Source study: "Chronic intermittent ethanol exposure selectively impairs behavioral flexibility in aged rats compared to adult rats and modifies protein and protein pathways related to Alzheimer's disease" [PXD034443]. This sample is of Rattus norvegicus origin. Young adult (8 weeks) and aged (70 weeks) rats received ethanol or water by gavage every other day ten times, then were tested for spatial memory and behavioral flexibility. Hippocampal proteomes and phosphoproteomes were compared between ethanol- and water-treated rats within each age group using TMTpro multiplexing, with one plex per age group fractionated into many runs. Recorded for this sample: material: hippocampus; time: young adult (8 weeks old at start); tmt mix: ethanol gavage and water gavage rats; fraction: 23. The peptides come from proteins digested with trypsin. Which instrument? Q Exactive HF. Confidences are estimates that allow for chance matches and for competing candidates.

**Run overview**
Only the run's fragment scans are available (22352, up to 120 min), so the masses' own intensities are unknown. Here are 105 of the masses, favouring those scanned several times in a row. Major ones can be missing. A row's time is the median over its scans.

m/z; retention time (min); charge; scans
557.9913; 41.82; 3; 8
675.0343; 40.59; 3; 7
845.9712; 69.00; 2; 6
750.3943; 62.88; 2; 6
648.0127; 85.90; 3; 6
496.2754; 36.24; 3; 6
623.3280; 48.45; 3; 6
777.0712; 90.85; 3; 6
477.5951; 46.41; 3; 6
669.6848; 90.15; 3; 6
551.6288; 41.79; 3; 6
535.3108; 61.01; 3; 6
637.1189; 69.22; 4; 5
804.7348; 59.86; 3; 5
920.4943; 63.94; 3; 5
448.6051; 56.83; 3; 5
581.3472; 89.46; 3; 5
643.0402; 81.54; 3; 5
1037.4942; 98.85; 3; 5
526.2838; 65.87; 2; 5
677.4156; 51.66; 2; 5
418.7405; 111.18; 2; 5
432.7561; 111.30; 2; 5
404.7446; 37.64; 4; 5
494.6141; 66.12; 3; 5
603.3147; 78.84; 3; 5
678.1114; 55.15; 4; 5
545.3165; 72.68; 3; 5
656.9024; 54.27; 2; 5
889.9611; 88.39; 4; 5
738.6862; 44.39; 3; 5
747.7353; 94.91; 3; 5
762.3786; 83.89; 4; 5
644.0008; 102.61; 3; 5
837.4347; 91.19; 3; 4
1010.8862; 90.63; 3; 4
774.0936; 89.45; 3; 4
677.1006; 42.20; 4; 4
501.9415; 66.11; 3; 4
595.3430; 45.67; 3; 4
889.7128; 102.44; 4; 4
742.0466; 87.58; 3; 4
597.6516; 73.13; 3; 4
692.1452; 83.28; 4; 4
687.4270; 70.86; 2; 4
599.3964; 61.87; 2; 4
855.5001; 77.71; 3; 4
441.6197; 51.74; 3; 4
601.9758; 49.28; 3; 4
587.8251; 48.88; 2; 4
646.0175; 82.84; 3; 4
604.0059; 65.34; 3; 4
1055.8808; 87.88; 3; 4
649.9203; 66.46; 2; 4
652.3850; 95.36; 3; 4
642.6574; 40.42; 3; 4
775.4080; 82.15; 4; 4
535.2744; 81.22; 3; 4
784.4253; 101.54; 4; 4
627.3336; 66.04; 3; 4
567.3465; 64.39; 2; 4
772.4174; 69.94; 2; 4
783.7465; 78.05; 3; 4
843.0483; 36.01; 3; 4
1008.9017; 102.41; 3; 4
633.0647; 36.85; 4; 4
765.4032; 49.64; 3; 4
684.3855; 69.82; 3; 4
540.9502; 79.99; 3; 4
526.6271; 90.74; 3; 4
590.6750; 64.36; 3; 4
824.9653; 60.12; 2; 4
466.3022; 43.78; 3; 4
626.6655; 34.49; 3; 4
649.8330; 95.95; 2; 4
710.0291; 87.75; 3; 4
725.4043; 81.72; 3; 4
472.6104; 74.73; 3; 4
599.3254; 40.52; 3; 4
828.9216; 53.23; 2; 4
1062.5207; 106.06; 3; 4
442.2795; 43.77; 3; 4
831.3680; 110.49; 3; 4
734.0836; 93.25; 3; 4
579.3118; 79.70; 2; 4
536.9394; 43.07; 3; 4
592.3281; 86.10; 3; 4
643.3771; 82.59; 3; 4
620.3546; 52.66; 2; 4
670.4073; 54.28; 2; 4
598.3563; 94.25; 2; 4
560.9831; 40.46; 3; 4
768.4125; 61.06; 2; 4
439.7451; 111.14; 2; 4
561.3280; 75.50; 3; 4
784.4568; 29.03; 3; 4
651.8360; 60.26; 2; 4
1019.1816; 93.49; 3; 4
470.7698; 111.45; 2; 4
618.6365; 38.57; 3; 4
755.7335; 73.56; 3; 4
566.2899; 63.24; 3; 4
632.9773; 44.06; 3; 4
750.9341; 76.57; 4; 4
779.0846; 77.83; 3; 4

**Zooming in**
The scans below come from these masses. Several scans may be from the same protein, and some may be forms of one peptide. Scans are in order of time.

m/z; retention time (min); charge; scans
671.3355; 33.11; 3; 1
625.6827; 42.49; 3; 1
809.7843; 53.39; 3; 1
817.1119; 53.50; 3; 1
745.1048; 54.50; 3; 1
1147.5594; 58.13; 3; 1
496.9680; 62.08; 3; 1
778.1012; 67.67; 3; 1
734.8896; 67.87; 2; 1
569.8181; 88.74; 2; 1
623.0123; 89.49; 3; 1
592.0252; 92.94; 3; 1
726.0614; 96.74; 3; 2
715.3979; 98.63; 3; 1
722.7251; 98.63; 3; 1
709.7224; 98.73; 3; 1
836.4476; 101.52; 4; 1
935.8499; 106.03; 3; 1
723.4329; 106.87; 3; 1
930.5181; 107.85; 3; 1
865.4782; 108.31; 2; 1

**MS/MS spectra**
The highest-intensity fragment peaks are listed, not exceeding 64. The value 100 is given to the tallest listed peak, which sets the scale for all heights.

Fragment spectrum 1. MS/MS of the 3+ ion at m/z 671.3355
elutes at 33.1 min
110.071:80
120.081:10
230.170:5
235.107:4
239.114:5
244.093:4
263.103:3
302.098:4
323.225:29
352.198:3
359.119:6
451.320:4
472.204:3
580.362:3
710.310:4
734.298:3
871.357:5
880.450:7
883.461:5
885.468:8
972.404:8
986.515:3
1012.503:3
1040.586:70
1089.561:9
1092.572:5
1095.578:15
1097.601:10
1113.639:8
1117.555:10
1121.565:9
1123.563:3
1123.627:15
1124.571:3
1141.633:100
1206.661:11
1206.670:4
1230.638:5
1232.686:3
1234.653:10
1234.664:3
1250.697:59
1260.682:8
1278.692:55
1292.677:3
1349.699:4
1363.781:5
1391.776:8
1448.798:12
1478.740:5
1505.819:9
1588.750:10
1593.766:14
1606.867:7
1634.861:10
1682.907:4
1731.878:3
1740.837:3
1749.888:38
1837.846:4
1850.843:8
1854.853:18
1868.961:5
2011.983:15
Assignment: unidentified

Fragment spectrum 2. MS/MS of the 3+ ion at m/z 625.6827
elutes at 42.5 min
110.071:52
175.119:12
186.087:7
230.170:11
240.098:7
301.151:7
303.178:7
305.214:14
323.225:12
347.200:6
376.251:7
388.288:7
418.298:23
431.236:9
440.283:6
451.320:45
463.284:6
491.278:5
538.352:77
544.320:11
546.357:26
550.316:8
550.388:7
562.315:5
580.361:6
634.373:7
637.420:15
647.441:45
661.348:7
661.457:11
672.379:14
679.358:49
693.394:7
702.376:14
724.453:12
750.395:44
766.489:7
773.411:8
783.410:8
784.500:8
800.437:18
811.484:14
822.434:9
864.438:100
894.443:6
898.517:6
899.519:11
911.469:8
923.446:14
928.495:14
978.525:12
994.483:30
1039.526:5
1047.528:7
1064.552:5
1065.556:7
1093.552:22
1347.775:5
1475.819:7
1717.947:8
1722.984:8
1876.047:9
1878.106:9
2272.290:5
Assignment: [TMTpro]-ASSEANISSSVSK[TMTpro]
Confidence in the match: 99%
Alternatives: none
Peak assignments:
186.087 → int. AN
305.214 → intact tag
376.251 → b1
451.320 → y1
463.284 → b2
538.352 → y2
550.316 → b3
637.420 → y3
661.348 → b4-H2O
679.358 → b4
724.453 → y4
750.395 → b5
811.484 → y5
864.438 → b6
898.517 → y6
1047.528 → b8-NH3
1064.552 → b8

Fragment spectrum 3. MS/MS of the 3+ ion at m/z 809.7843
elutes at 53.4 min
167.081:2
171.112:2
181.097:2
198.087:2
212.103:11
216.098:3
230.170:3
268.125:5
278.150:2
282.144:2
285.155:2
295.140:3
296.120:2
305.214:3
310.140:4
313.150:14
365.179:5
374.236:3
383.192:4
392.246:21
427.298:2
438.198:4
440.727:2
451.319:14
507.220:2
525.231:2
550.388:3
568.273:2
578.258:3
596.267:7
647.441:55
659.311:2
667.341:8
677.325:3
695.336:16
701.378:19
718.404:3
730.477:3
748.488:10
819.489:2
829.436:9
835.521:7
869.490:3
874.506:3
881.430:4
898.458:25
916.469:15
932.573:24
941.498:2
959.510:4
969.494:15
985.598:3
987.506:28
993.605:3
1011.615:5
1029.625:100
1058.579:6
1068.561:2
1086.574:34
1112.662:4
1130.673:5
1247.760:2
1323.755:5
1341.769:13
Assignment: [TMTpro]-SPPDQSAVPNTPPSTPVK[TMTpro]
Confidence in the match: 99%
Alternatives: none
Peak assignments:
171.112 → int. AV
198.087 → int. QS-H2O
212.103 → int. PN
216.098 → int. QS
282.144 → int. PPS
295.140 → int. PNT-H2O
305.214 → intact tag
310.140 → int. PPD
313.150 → int. PNT
383.192 → int. TPPS
392.246 → b1
438.198 → int. PPDQ
451.319 → y1
525.231 → int. PPDQS
550.388 → y2
596.267 → int. PPDQSA
647.441 → y3
701.378 → b4
730.477 → y4-H2O
748.488 → y4
829.436 → b5
835.521 → y5
898.458 → b6-H2O
916.469 → b6
932.573 → y6
959.510 → a7
969.494 → b7-H2O
987.506 → b7
1011.615 → y7-H2O
1029.625 → y7
1058.579 → a8
1068.561 → b8-H2O
1086.574 → b8
1112.662 → y8-H2O
1130.673 → y8
1323.755 → y10-H2O
1341.769 → y10

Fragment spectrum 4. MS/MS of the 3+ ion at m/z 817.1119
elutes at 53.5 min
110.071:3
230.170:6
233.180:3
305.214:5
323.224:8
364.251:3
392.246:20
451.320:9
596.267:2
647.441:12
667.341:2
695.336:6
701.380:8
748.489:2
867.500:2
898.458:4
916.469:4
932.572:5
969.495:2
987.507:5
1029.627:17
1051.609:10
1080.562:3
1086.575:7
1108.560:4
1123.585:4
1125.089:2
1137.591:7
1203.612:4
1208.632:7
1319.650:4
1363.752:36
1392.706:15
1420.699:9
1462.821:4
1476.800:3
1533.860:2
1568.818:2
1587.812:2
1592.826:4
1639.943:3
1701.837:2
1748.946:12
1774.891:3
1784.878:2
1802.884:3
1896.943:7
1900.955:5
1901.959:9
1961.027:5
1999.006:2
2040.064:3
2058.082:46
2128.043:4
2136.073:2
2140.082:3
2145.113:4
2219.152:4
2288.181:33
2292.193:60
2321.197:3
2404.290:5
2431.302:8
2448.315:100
Assignment: not identified

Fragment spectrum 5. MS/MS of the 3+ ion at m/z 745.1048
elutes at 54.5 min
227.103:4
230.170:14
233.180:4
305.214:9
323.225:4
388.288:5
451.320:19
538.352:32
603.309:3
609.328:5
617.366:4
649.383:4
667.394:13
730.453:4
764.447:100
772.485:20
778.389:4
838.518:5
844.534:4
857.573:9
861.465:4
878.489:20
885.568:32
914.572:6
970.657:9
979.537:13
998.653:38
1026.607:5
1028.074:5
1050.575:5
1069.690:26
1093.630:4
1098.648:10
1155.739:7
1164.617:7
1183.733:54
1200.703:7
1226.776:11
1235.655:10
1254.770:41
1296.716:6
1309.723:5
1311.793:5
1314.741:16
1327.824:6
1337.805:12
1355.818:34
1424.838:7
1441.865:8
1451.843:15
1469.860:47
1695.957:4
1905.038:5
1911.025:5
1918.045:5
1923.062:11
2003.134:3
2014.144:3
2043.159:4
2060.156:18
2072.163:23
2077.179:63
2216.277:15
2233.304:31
Assignment: none found

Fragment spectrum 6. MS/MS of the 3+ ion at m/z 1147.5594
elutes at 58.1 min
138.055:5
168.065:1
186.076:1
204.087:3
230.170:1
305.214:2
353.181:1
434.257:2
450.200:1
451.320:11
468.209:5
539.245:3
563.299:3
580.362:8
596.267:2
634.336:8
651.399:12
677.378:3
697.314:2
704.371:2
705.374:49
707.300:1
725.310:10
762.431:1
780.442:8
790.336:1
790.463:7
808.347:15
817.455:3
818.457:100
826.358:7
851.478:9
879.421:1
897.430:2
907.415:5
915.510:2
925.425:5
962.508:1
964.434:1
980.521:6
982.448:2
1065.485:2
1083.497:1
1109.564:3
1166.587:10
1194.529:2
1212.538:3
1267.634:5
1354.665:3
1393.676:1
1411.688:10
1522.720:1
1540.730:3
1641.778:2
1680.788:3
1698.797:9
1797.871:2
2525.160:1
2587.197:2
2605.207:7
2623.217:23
Assignment: [TMTpro]-EEAAIPPGTDAGETVGTEGSTGEEAEAEK[TMTpro]
Confidence in the match: 99%
Alternatives: none
Peak assignments:
305.214 → intact tag
353.181 → int. PPGT
434.257 → b1
451.320 → y1
468.209 → int. PPGTD
539.245 → int. PPGTDA
563.299 → b2
580.362 → y2
634.336 → b3
651.399 → y3
677.378 → a4
705.374 → b4
762.431 → y4-H2O
780.442 → y4
790.463 → a5
818.457 → b5
851.478 → y5
915.510 → b6
962.508 → y6-H2O
980.521 → y6
1109.564 → y7
1166.587 → y8
1267.634 → y9
1354.665 → y10
1393.676 → y11-H2O
1411.688 → y11
1522.720 → y12-H2O
1540.730 → y12
1641.778 → y13
1680.788 → y14-H2O
1698.797 → y14
1797.871 → y15
2605.207 → y24-H2O
2623.217 → y24

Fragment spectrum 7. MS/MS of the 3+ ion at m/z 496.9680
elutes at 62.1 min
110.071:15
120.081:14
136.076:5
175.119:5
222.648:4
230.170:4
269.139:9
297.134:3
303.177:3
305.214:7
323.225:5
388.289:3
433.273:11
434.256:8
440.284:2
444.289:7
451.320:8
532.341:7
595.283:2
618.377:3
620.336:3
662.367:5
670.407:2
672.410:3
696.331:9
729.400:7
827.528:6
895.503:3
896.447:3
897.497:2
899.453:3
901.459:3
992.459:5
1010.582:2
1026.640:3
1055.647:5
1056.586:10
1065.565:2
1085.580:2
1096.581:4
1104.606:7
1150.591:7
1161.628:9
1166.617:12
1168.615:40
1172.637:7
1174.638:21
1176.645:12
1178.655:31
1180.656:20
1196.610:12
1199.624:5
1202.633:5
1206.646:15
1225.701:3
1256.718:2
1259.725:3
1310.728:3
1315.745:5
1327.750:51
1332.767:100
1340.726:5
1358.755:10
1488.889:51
Assignment: no confident match

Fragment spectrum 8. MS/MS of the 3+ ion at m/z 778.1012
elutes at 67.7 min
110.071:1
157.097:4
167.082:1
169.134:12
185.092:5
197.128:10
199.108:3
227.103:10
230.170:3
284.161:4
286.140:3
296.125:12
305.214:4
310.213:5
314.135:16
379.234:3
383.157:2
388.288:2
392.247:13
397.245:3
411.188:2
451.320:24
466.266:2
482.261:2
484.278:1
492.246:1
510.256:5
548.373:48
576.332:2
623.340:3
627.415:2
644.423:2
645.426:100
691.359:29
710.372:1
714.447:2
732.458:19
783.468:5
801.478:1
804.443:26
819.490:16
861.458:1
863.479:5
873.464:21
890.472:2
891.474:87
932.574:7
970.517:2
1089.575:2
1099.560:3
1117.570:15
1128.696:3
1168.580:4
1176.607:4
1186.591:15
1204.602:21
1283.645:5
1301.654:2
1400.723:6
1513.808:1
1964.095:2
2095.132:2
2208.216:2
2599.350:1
Assignment: [TMTpro]-SPSDLSPESPVLSSPPK[TMTpro]
Confidence in the match: 99%
Alternatives: none
Peak assignments:
157.097 → int. PS-CO
167.082 → int. PS-H2O
169.134 → int. PV-CO
185.092 → int. PS
197.128 → int. PV
199.108 → int. PE-CO
227.103 → int. PE
284.161 → int. SPV
296.125 → int. SPE-H2O
305.214 → intact tag
310.213 → int. PVL
314.135 → int. SPE
392.247 → b1
397.245 → int. SPVL
411.188 → int. PESP
451.320 → y1
484.278 → int. PVLSS
510.256 → int. PESPV
548.373 → y2
576.332 → b3
623.340 → int. PESPVL
627.415 → y3-H2O
645.426 → y3
691.359 → b4
714.447 → y4-H2O
732.458 → y4
801.478 → y5-H2O
804.443 → b5
819.490 → y5
863.479 → a6
873.464 → b6-H2O
891.474 → b6
932.574 → y6
970.517 → b7-H2O
1089.575 → a8
1099.560 → b8-H2O
1117.570 → b8
1128.696 → y8
1176.607 → a9
1186.591 → b9-H2O
1204.602 → b9
1283.645 → b10-H2O
1301.654 → b10
1400.723 → b11
1513.808 → b12

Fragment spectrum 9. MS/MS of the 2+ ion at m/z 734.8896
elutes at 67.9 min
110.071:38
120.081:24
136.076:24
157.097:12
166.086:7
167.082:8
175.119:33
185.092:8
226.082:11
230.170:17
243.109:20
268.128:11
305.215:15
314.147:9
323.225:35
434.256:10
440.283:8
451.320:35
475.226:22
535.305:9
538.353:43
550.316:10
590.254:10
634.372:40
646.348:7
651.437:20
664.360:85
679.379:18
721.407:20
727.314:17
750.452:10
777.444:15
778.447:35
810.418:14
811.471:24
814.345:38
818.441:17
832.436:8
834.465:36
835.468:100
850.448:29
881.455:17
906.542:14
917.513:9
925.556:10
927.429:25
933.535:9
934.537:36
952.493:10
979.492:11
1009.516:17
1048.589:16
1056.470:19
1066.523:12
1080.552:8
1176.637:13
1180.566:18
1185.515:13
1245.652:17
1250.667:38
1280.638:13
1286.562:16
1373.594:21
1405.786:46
Assignment: [TMTpro]-GSTNLGVNQAGF
Confidence in the match: 80%
Alternatives: none
Peak assignments:
120.081 → immonium F
166.086 → y1
305.215 → intact tag
550.316 → b3
646.348 → b4-H2O
664.360 → b4
777.444 → b5
834.465 → b6
933.535 → b7

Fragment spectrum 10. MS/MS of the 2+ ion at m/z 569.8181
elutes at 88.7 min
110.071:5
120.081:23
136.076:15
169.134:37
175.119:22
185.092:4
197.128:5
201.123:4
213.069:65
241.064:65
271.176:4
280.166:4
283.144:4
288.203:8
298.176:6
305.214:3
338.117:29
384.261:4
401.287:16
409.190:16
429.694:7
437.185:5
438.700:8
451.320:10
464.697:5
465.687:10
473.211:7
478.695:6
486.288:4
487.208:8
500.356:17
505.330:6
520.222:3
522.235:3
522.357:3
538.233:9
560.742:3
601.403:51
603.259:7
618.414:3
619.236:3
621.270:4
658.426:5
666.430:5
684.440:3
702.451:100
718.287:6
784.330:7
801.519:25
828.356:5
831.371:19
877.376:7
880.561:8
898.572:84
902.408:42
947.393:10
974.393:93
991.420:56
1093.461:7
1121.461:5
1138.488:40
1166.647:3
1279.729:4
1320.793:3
Assignment: unknown

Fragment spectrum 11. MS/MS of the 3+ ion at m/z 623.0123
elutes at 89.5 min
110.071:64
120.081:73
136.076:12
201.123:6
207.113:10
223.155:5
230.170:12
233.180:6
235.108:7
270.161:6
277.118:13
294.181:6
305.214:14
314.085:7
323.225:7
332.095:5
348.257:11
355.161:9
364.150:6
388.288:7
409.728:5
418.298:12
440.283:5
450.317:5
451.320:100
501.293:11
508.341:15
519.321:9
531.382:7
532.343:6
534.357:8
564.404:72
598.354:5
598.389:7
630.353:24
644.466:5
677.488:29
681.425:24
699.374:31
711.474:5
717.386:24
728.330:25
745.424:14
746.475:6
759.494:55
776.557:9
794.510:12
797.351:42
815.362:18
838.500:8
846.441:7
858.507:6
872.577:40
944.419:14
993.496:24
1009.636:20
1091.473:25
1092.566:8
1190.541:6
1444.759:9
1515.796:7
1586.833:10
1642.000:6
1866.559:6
Assignment: [TMTpro]-AS[Phospho]GQSFEVILK[TMTpro]
Confidence in the match: 95%
Alternatives: none
Peak assignments:
120.081 → immonium F
207.113 → int. SF-CO
235.108 → int. SF
277.118 → int. FE
305.214 → intact tag
348.257 → a1
364.150 → int. SFE
451.320 → y1
564.404 → y2
630.353 → b4-H3PO4
677.488 → y3
717.386 → b5-H3PO4
728.330 → b4
776.557 → y4
797.351 → b5-H2O
815.362 → b5
944.419 → b6-H2O
993.496 → b7-H3PO4
1091.473 → b7
1092.566 → b8-H3PO4
1190.541 → b8

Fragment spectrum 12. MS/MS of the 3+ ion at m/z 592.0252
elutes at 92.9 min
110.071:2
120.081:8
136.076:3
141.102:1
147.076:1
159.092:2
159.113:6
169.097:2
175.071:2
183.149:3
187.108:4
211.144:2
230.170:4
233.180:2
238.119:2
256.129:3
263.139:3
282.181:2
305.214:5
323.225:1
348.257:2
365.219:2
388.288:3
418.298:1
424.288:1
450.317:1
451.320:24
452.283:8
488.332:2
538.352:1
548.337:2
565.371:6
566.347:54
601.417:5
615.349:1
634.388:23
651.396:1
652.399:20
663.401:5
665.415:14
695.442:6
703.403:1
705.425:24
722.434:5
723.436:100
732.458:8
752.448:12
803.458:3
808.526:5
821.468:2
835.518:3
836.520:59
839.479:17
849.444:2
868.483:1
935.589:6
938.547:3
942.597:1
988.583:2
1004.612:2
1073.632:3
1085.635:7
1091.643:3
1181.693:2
Assignment: [TMTpro]-FLSAIVSSVDK[TMTpro]
Confidence in the match: 99%
Alternatives: none
Peak assignments:
120.081 → immonium F
147.076 → int. SS-CO
159.113 → int. VS-CO
169.097 → int. VS-H2O
175.071 → int. SS
187.108 → int. VS
305.214 → intact tag
424.288 → a1
451.320 → y1
452.283 → b1
548.337 → y2-H2O
565.371 → b2
566.347 → y2
634.388 → b3-H2O
652.399 → b3
665.415 → y3
695.442 → a4
705.425 → b4-H2O
723.436 → b4
752.448 → y4
808.526 → a5
821.468 → y5-H2O
836.520 → b5
839.479 → y5
935.589 → b6
938.547 → y6
1004.612 → b7-H2O
1091.643 → b8-H2O

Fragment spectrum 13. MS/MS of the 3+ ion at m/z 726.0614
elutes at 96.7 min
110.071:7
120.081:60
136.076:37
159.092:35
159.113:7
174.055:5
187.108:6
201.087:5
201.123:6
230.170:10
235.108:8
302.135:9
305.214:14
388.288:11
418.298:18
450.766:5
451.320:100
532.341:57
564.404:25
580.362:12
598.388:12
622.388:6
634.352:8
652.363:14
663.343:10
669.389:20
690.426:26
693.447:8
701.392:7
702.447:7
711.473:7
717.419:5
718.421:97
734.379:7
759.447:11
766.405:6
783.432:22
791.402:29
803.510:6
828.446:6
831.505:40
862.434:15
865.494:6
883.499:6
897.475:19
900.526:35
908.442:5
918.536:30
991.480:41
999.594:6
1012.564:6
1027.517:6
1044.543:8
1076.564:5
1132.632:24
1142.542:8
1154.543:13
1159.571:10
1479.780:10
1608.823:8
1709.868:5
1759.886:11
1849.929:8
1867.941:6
Assignment: [TMTpro]-LNWLSVDFNNW[Dioxidation]K[TMTpro]
Confidence in the match: 90%
Alternatives: none
Peak assignments:
120.081 → immonium F
159.092 → immonium W
159.113 → int. SV-CO
187.108 → int. SV
201.123 → int. LS
302.135 → int. SVD
305.214 → intact tag
418.298 → b1
451.320 → y1
532.341 → b2
652.363 → y2-NH3
669.389 → y2
690.426 → a3
701.392 → b3-NH3
718.421 → b3
766.405 → y3-NH3
783.432 → y3
803.510 → a4
831.505 → b4
897.475 → y4
900.526 → b5-H2O
918.536 → b5
999.594 → b6-H2O
1027.517 → y5-NH3
1044.543 → y5
1132.632 → b7
1142.542 → y6-NH3
1159.571 → y6

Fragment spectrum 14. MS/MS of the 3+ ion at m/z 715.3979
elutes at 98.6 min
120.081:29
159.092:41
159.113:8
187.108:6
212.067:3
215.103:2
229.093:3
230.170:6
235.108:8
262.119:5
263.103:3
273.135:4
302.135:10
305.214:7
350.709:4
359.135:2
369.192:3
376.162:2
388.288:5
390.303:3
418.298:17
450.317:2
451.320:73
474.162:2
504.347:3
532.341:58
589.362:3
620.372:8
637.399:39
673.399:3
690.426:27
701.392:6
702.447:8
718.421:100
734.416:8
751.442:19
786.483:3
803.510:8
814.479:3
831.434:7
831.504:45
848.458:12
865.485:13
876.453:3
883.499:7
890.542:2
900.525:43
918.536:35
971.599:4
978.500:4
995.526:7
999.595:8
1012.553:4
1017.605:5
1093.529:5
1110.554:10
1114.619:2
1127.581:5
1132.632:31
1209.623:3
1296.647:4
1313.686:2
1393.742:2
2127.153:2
Compared with scan 13, this peptide measures about 31.99 Da lighter. Recurring here: scan 13's b1, b2, b3, b4, b5, b7 and y1. Moved by the same mass: that scan's y2 to 637.399, y3 to 751.442, y4 to 865.485, y5 to 1012.553, y6 to 1127.581.
Assignment: [TMTpro]-LNWLSVDFNNWK[TMTpro]
Confidence in the match: 99%
Alternatives: none
Peak assignments:
120.081 → immonium F
159.092 → immonium W
159.113 → int. SV-CO
187.108 → int. SV
215.103 → int. VD
229.093 → int. NN
235.108 → int. DF-CO
262.119 → int. FN
263.103 → int. DF
302.135 → int. SVD
305.214 → intact tag
376.162 → int. FNN
390.303 → a1
418.298 → b1
451.320 → y1
504.347 → a2
532.341 → b2
620.372 → y2-NH3
637.399 → y2
690.426 → a3
701.392 → b3-NH3
718.421 → b3
734.416 → y3-NH3
751.442 → y3
803.510 → a4
814.479 → b4-NH3
831.504 → b4
848.458 → y4-NH3
865.485 → y4
890.542 → a5
900.525 → b5-H2O
918.536 → b5
995.526 → y5-NH3
999.595 → b6-H2O
1012.553 → y5
1017.605 → b6
1110.554 → y6-NH3
1114.619 → b7-H2O
1127.581 → y6
1132.632 → b7
1209.623 → y7-NH3
1296.647 → y8-NH3
1313.686 → y8
1393.742 → b9

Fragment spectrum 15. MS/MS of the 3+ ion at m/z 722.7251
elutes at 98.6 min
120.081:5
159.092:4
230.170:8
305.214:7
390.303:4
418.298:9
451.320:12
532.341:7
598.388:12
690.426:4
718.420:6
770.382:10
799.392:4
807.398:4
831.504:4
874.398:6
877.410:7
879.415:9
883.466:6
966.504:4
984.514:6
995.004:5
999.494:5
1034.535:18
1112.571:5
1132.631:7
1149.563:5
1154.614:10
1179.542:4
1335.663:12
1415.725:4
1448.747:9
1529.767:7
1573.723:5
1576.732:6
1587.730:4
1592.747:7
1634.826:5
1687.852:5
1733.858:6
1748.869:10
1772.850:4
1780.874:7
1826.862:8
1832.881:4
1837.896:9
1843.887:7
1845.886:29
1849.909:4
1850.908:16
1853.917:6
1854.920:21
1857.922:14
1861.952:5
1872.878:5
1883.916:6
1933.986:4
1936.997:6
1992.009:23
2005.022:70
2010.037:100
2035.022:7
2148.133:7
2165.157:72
Relative to scan 14, this peptide measures about 21.98 Da heavier. The peaks in common include scan 14's b1, b2, b3, b4 and y1. Moved by the same mass: that scan's b7 to 1154.614, b9 to 1415.725, y6 to 1149.563, y8 to 1335.663.
Assignment: [TMTpro]-LNWLSVDFNNWK[TMTpro], carrying a sodium ion in place of a proton (+21.982 Da) at an undetermined site
Confidence in the match: 90%
Alternatives: none
Peak assignments:
120.081 → immonium F
159.092 → immonium W
305.214 → intact tag
390.303 → a1
418.298 → b1
451.320 → y1
532.341 → b2
690.426 → a3
718.420 → b3
831.504 → b4
1149.563 → y6
1154.614 → b7
1335.663 → y8
1415.725 → b9
1448.747 → y9
1529.767 → b10
1634.826 → y10
1748.869 → y11

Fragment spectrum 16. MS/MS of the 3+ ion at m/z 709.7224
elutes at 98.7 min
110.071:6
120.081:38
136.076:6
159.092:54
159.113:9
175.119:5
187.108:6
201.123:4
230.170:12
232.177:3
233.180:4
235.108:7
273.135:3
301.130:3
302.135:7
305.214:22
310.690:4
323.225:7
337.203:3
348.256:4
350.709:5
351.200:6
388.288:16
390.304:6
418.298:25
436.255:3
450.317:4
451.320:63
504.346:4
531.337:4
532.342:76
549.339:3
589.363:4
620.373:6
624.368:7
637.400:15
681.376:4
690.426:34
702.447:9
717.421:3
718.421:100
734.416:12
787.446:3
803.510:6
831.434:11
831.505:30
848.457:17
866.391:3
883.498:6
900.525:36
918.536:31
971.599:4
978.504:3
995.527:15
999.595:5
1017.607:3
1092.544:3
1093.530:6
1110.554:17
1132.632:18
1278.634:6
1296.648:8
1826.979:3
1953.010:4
Relative to scan 14, this peptide measures about 17.03 Da lighter. Shared peaks include scan 14's b2, b3, b4, b5, b6, b7, y1 and y2. Moved by the same mass: that scan's y3 to 734.416, y4 to 848.457, y5 to 995.527, y6 to 1110.554, y8 to 1296.648.
Assignment: [TMTpro]-LNWLSVDFNN[Ammonia-loss]WK[TMTpro]
Confidence in the match: 55%
Alternatives: [TMTpro]-LNWLSVDFN[Ammonia-loss]NWK[TMTpro] - 20%
Peak assignments for the first candidate:
120.081 → immonium F
159.092 → immonium W
159.113 → int. SV-CO
187.108 → int. SV
201.123 → int. LS
273.135 → int. NW-CO
301.130 → int. NW
302.135 → int. SVD
305.214 → intact tag
310.690 → y2-NH3++
390.304 → a1
418.298 → b1
451.320 → y1
504.346 → a2
532.342 → b2
620.373 → y2-NH3
637.400 → y2
690.426 → a3
718.421 → b3
734.416 → y3
803.510 → a4
831.434 → y4-NH3
831.505 → b4
848.457 → y4
900.525 → b5-H2O
918.536 → b5
978.504 → y5-NH3
995.527 → y5
999.595 → b6-H2O
1017.607 → b6
1092.544 → y6-H2O
1093.530 → y6-NH3
1110.554 → y6
1132.632 → b7
1278.634 → y8-H2O
1296.648 → y8

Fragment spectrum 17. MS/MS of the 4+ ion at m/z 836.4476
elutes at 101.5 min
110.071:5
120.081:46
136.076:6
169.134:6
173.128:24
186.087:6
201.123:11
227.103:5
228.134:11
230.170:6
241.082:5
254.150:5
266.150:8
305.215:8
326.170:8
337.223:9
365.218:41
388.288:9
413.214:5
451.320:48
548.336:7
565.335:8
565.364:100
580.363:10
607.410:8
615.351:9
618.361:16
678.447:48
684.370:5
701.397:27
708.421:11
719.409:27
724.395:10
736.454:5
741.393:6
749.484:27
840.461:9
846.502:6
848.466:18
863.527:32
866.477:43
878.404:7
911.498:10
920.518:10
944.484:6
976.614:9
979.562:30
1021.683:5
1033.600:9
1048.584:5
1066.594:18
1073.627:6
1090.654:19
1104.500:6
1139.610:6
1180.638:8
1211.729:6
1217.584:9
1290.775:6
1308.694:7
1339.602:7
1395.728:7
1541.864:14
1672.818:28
Assignment: no peptide assigned

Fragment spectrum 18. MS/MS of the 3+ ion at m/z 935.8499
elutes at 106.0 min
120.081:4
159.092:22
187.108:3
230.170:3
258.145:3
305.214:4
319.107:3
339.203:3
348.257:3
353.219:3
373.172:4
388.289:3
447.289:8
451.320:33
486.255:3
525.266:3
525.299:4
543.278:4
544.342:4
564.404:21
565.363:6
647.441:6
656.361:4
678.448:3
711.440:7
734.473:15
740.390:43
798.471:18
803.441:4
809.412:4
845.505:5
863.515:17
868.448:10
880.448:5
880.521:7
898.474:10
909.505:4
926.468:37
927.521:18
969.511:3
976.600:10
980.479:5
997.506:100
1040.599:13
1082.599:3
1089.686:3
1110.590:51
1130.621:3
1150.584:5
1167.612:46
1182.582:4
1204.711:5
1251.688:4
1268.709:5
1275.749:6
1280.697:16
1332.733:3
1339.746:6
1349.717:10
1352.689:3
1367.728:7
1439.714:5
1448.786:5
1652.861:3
Assignment: [TMTpro]-GYTNWAIGLSVADLIESM[Oxidation]LK[TMTpro]
Confidence in the match: 99%
Alternatives: none
Peak assignments:
159.092 → immonium W
187.108 → int. SV
258.145 → int. GLS
305.214 → intact tag
373.172 → int. SVAD
451.320 → y1
525.299 → b2
564.404 → y2
647.441 → y3-CH4SO
711.440 → y3
734.473 → y4-CH4SO
740.390 → b4
798.471 → y4
863.515 → y5-CH4SO
898.474 → a5
909.505 → y5-H2O
926.468 → b5
927.521 → y5
969.511 → a6
976.600 → y6-CH4SO
980.479 → b6-NH3
997.506 → b6
1040.599 → y6
1082.599 → a7
1089.686 → y7-CH4SO
1110.590 → b7
1150.584 → b8-NH3
1167.612 → b8
1204.711 → y8-CH4SO
1251.688 → y8-NH3
1268.709 → y8
1275.749 → y9-CH4SO
1280.697 → b9
1339.746 → y9
1349.717 → b10-H2O
1367.728 → b10
1448.786 → b11-H2O
1652.861 → b13

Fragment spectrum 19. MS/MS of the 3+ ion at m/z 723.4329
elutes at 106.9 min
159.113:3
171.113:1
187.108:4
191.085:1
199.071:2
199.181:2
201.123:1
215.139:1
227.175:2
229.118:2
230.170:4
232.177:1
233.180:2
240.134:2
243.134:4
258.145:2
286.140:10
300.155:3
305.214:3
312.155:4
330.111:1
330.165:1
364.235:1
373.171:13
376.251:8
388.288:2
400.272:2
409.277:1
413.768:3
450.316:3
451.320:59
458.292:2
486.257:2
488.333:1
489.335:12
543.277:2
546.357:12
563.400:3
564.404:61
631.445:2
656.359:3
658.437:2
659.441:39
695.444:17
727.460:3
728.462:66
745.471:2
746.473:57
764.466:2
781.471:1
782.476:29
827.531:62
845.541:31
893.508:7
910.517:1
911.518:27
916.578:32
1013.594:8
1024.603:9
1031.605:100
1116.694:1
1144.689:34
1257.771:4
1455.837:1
Assignment: [TMTpro]-AIGLSVADLIESMLK[TMTpro]
Confidence in the match: 99%
Alternatives: none
Peak assignments:
159.113 → int. SV-CO
171.113 → int. IG
187.108 → int. SV
199.181 → int. LI-CO
201.123 → int. LS
215.139 → int. IE-CO
227.175 → int. LI
229.118 → int. DL
240.134 → int. GLS-H2O
243.134 → int. IE
258.145 → int. GLS
286.140 → int. VAD
300.155 → int. ADL
305.214 → intact tag
312.155 → int. IES-H2O
330.165 → int. IES
373.171 → int. SVAD
376.251 → b1
451.320 → y1
489.335 → b2
546.357 → b3
564.404 → y2
631.445 → a4
659.441 → b4
695.444 → y3
728.462 → b5-H2O
746.473 → b5
764.466 → y4-H2O
782.476 → y4
827.531 → b6-H2O
845.541 → b6
893.508 → y5-H2O
911.518 → y5
916.578 → b7
1013.594 → b8-H2O
1024.603 → y6
1031.605 → b8
1116.694 → a9
1144.689 → b9
1257.771 → b10
1455.837 → b12-H2O

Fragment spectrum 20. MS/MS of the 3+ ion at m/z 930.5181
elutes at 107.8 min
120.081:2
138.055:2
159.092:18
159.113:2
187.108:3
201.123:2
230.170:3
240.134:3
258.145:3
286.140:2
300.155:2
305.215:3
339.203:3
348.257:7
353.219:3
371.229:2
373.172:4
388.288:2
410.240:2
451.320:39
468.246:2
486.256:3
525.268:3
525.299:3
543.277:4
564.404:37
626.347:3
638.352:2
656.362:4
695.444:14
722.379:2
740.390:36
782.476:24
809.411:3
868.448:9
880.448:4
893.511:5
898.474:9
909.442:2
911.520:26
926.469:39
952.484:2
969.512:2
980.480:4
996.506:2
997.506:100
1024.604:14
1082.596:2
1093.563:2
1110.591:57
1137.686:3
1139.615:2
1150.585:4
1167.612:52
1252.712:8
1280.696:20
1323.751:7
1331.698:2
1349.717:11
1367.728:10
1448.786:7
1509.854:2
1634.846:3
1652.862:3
Compared with scan 18, this peptide measures about 16.00 Da lighter. Shared peaks include that scan's b6, b7, b8, b9, b10, b13, y1 and y2. Shifted by that mass: scan 18's y3 to 695.444, y4 to 782.476, y5 to 911.520, y6 to 1024.604, y8 to 1252.712.
Assignment: [TMTpro]-GYTNWAIGLSVADLIESMLK[TMTpro]
Confidence in the match: 99%
Alternatives: none
Peak assignments:
159.092 → immonium W
159.113 → int. SV-CO
187.108 → int. SV
201.123 → int. LS
240.134 → int. GLS-H2O
258.145 → int. GLS
286.140 → int. VAD
300.155 → int. ADL
305.215 → intact tag
371.229 → int. IGLS
373.172 → int. SVAD
451.320 → y1
525.299 → b2
564.404 → y2
626.347 → b3
695.444 → y3
722.379 → b4-H2O
740.390 → b4
782.476 → y4
893.511 → y5-H2O
898.474 → a5
909.442 → b5-NH3
911.520 → y5
926.469 → b5
969.512 → a6
980.480 → b6-NH3
997.506 → b6
1024.604 → y6
1082.596 → y17++
1093.563 → b7-NH3
1110.591 → b7
1137.686 → y7
1139.615 → a8
1150.585 → b8-NH3
1167.612 → b8
1252.712 → y8
1280.696 → b9
1323.751 → y9
1349.717 → b10-H2O
1367.728 → b10
1448.786 → b11-H2O
1509.854 → y11
1634.846 → b13-H2O
1652.862 → b13

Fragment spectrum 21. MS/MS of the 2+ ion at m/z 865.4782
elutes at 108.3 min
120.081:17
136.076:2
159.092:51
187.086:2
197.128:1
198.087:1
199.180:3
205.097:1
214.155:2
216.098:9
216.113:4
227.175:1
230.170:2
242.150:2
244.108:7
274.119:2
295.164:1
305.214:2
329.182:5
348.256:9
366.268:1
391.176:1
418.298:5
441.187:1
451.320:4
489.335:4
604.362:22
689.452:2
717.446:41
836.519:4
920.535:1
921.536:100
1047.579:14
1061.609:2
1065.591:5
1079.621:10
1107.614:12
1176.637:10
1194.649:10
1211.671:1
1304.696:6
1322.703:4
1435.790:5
Assignment: [TMTpro]-LADLFGWSQLIY
Confidence in the match: 99%
Alternatives: none
Peak assignments:
120.081 → immonium F
136.076 → immonium Y
159.092 → immonium W
198.087 → int. SQ-H2O
199.180 → int. LI-CO
205.097 → int. FG
214.155 → int. QL-CO
216.098 → int. SQ
216.113 → int. GW-CO
227.175 → int. LI
242.150 → int. QL
244.108 → int. GW
274.119 → int. WS
295.164 → y2
305.214 → intact tag
329.182 → int. SQL
391.176 → int. FGW
418.298 → b1
489.335 → b2
604.362 → b3
689.452 → a4
717.446 → b4
921.536 → b6
1079.621 → a7
1107.614 → b7
1176.637 → b8-H2O
1194.649 → b8
1304.696 → b9-H2O
1322.703 → b9
1435.790 → b10

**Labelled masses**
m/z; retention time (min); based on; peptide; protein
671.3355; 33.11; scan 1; no label; -
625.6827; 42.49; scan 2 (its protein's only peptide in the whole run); [TMTpro]-ASSEANISSSVSK[TMTpro]; Cdkn2aip (rests on one peptide)
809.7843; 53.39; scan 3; [TMTpro]-SPPDQSAVPNTPPSTPVK[TMTpro]; Add1
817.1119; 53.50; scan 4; no label; -
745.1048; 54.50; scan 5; no label; -
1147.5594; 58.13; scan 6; [TMTpro]-EEAAIPPGTDAGETVGTEGSTGEEAEAEK[TMTpro]; Amph
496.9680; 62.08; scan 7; no label; -
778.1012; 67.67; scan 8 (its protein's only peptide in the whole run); [TMTpro]-SPSDLSPESPVLSSPPK[TMTpro]; Stmn3 (rests on one peptide)
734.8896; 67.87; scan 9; [TMTpro]-GSTNLGVNQAGF (uncertain); Add1, if the peptide is right
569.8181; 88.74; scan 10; no label; -
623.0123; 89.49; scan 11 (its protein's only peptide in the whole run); [TMTpro]-AS[Phospho]GQSFEVILK[TMTpro]; Stmn3 (rests on one peptide)
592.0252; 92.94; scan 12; [TMTpro]-FLSAIVSSVDK[TMTpro]; Iqgap1
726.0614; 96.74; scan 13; [TMTpro]-LNWLSVDFNNW[Dioxidation]K[TMTpro]; Ptges3
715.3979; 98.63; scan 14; [TMTpro]-LNWLSVDFNNWK[TMTpro]; Ptges3
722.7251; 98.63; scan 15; [TMTpro]-LNWLSVDFNNWK[TMTpro] plus a sodium ion in place of a proton (+21.982 Da), site not determined; Ptges3
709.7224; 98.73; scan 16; [TMTpro]-LNWLSVDFNN[Ammonia-loss]WK[TMTpro] (uncertain); Ptges3, if the peptide is right
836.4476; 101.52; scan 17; no label; -
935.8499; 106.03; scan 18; [TMTpro]-GYTNWAIGLSVADLIESM[Oxidation]LK[TMTpro]; Ldhb
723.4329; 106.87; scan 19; [TMTpro]-AIGLSVADLIESMLK[TMTpro]; Ldhb
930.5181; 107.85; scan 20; [TMTpro]-GYTNWAIGLSVADLIESMLK[TMTpro]; Ldhb
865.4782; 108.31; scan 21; [TMTpro]-LADLFGWSQLIY; Add1

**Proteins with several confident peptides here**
- Scans 3 and 21: 2 peptides of Alpha-adducin (Add1, Q63028). These scans cover residues 155-166 and 600-617 of its 735 residues. Scan 9 may belong here too.
- Scans 8 and 11: 2 peptides of Stathmin-3 (Stmn3, Q9JHU6). These scans cover residues 49-76 of its 180 residues.
- Scans 18, 19 and 20: 2 peptides of L-lactate dehydrogenase B chain (Ldhb, P42123). These scans cover residues 247-266 of its 334 residues.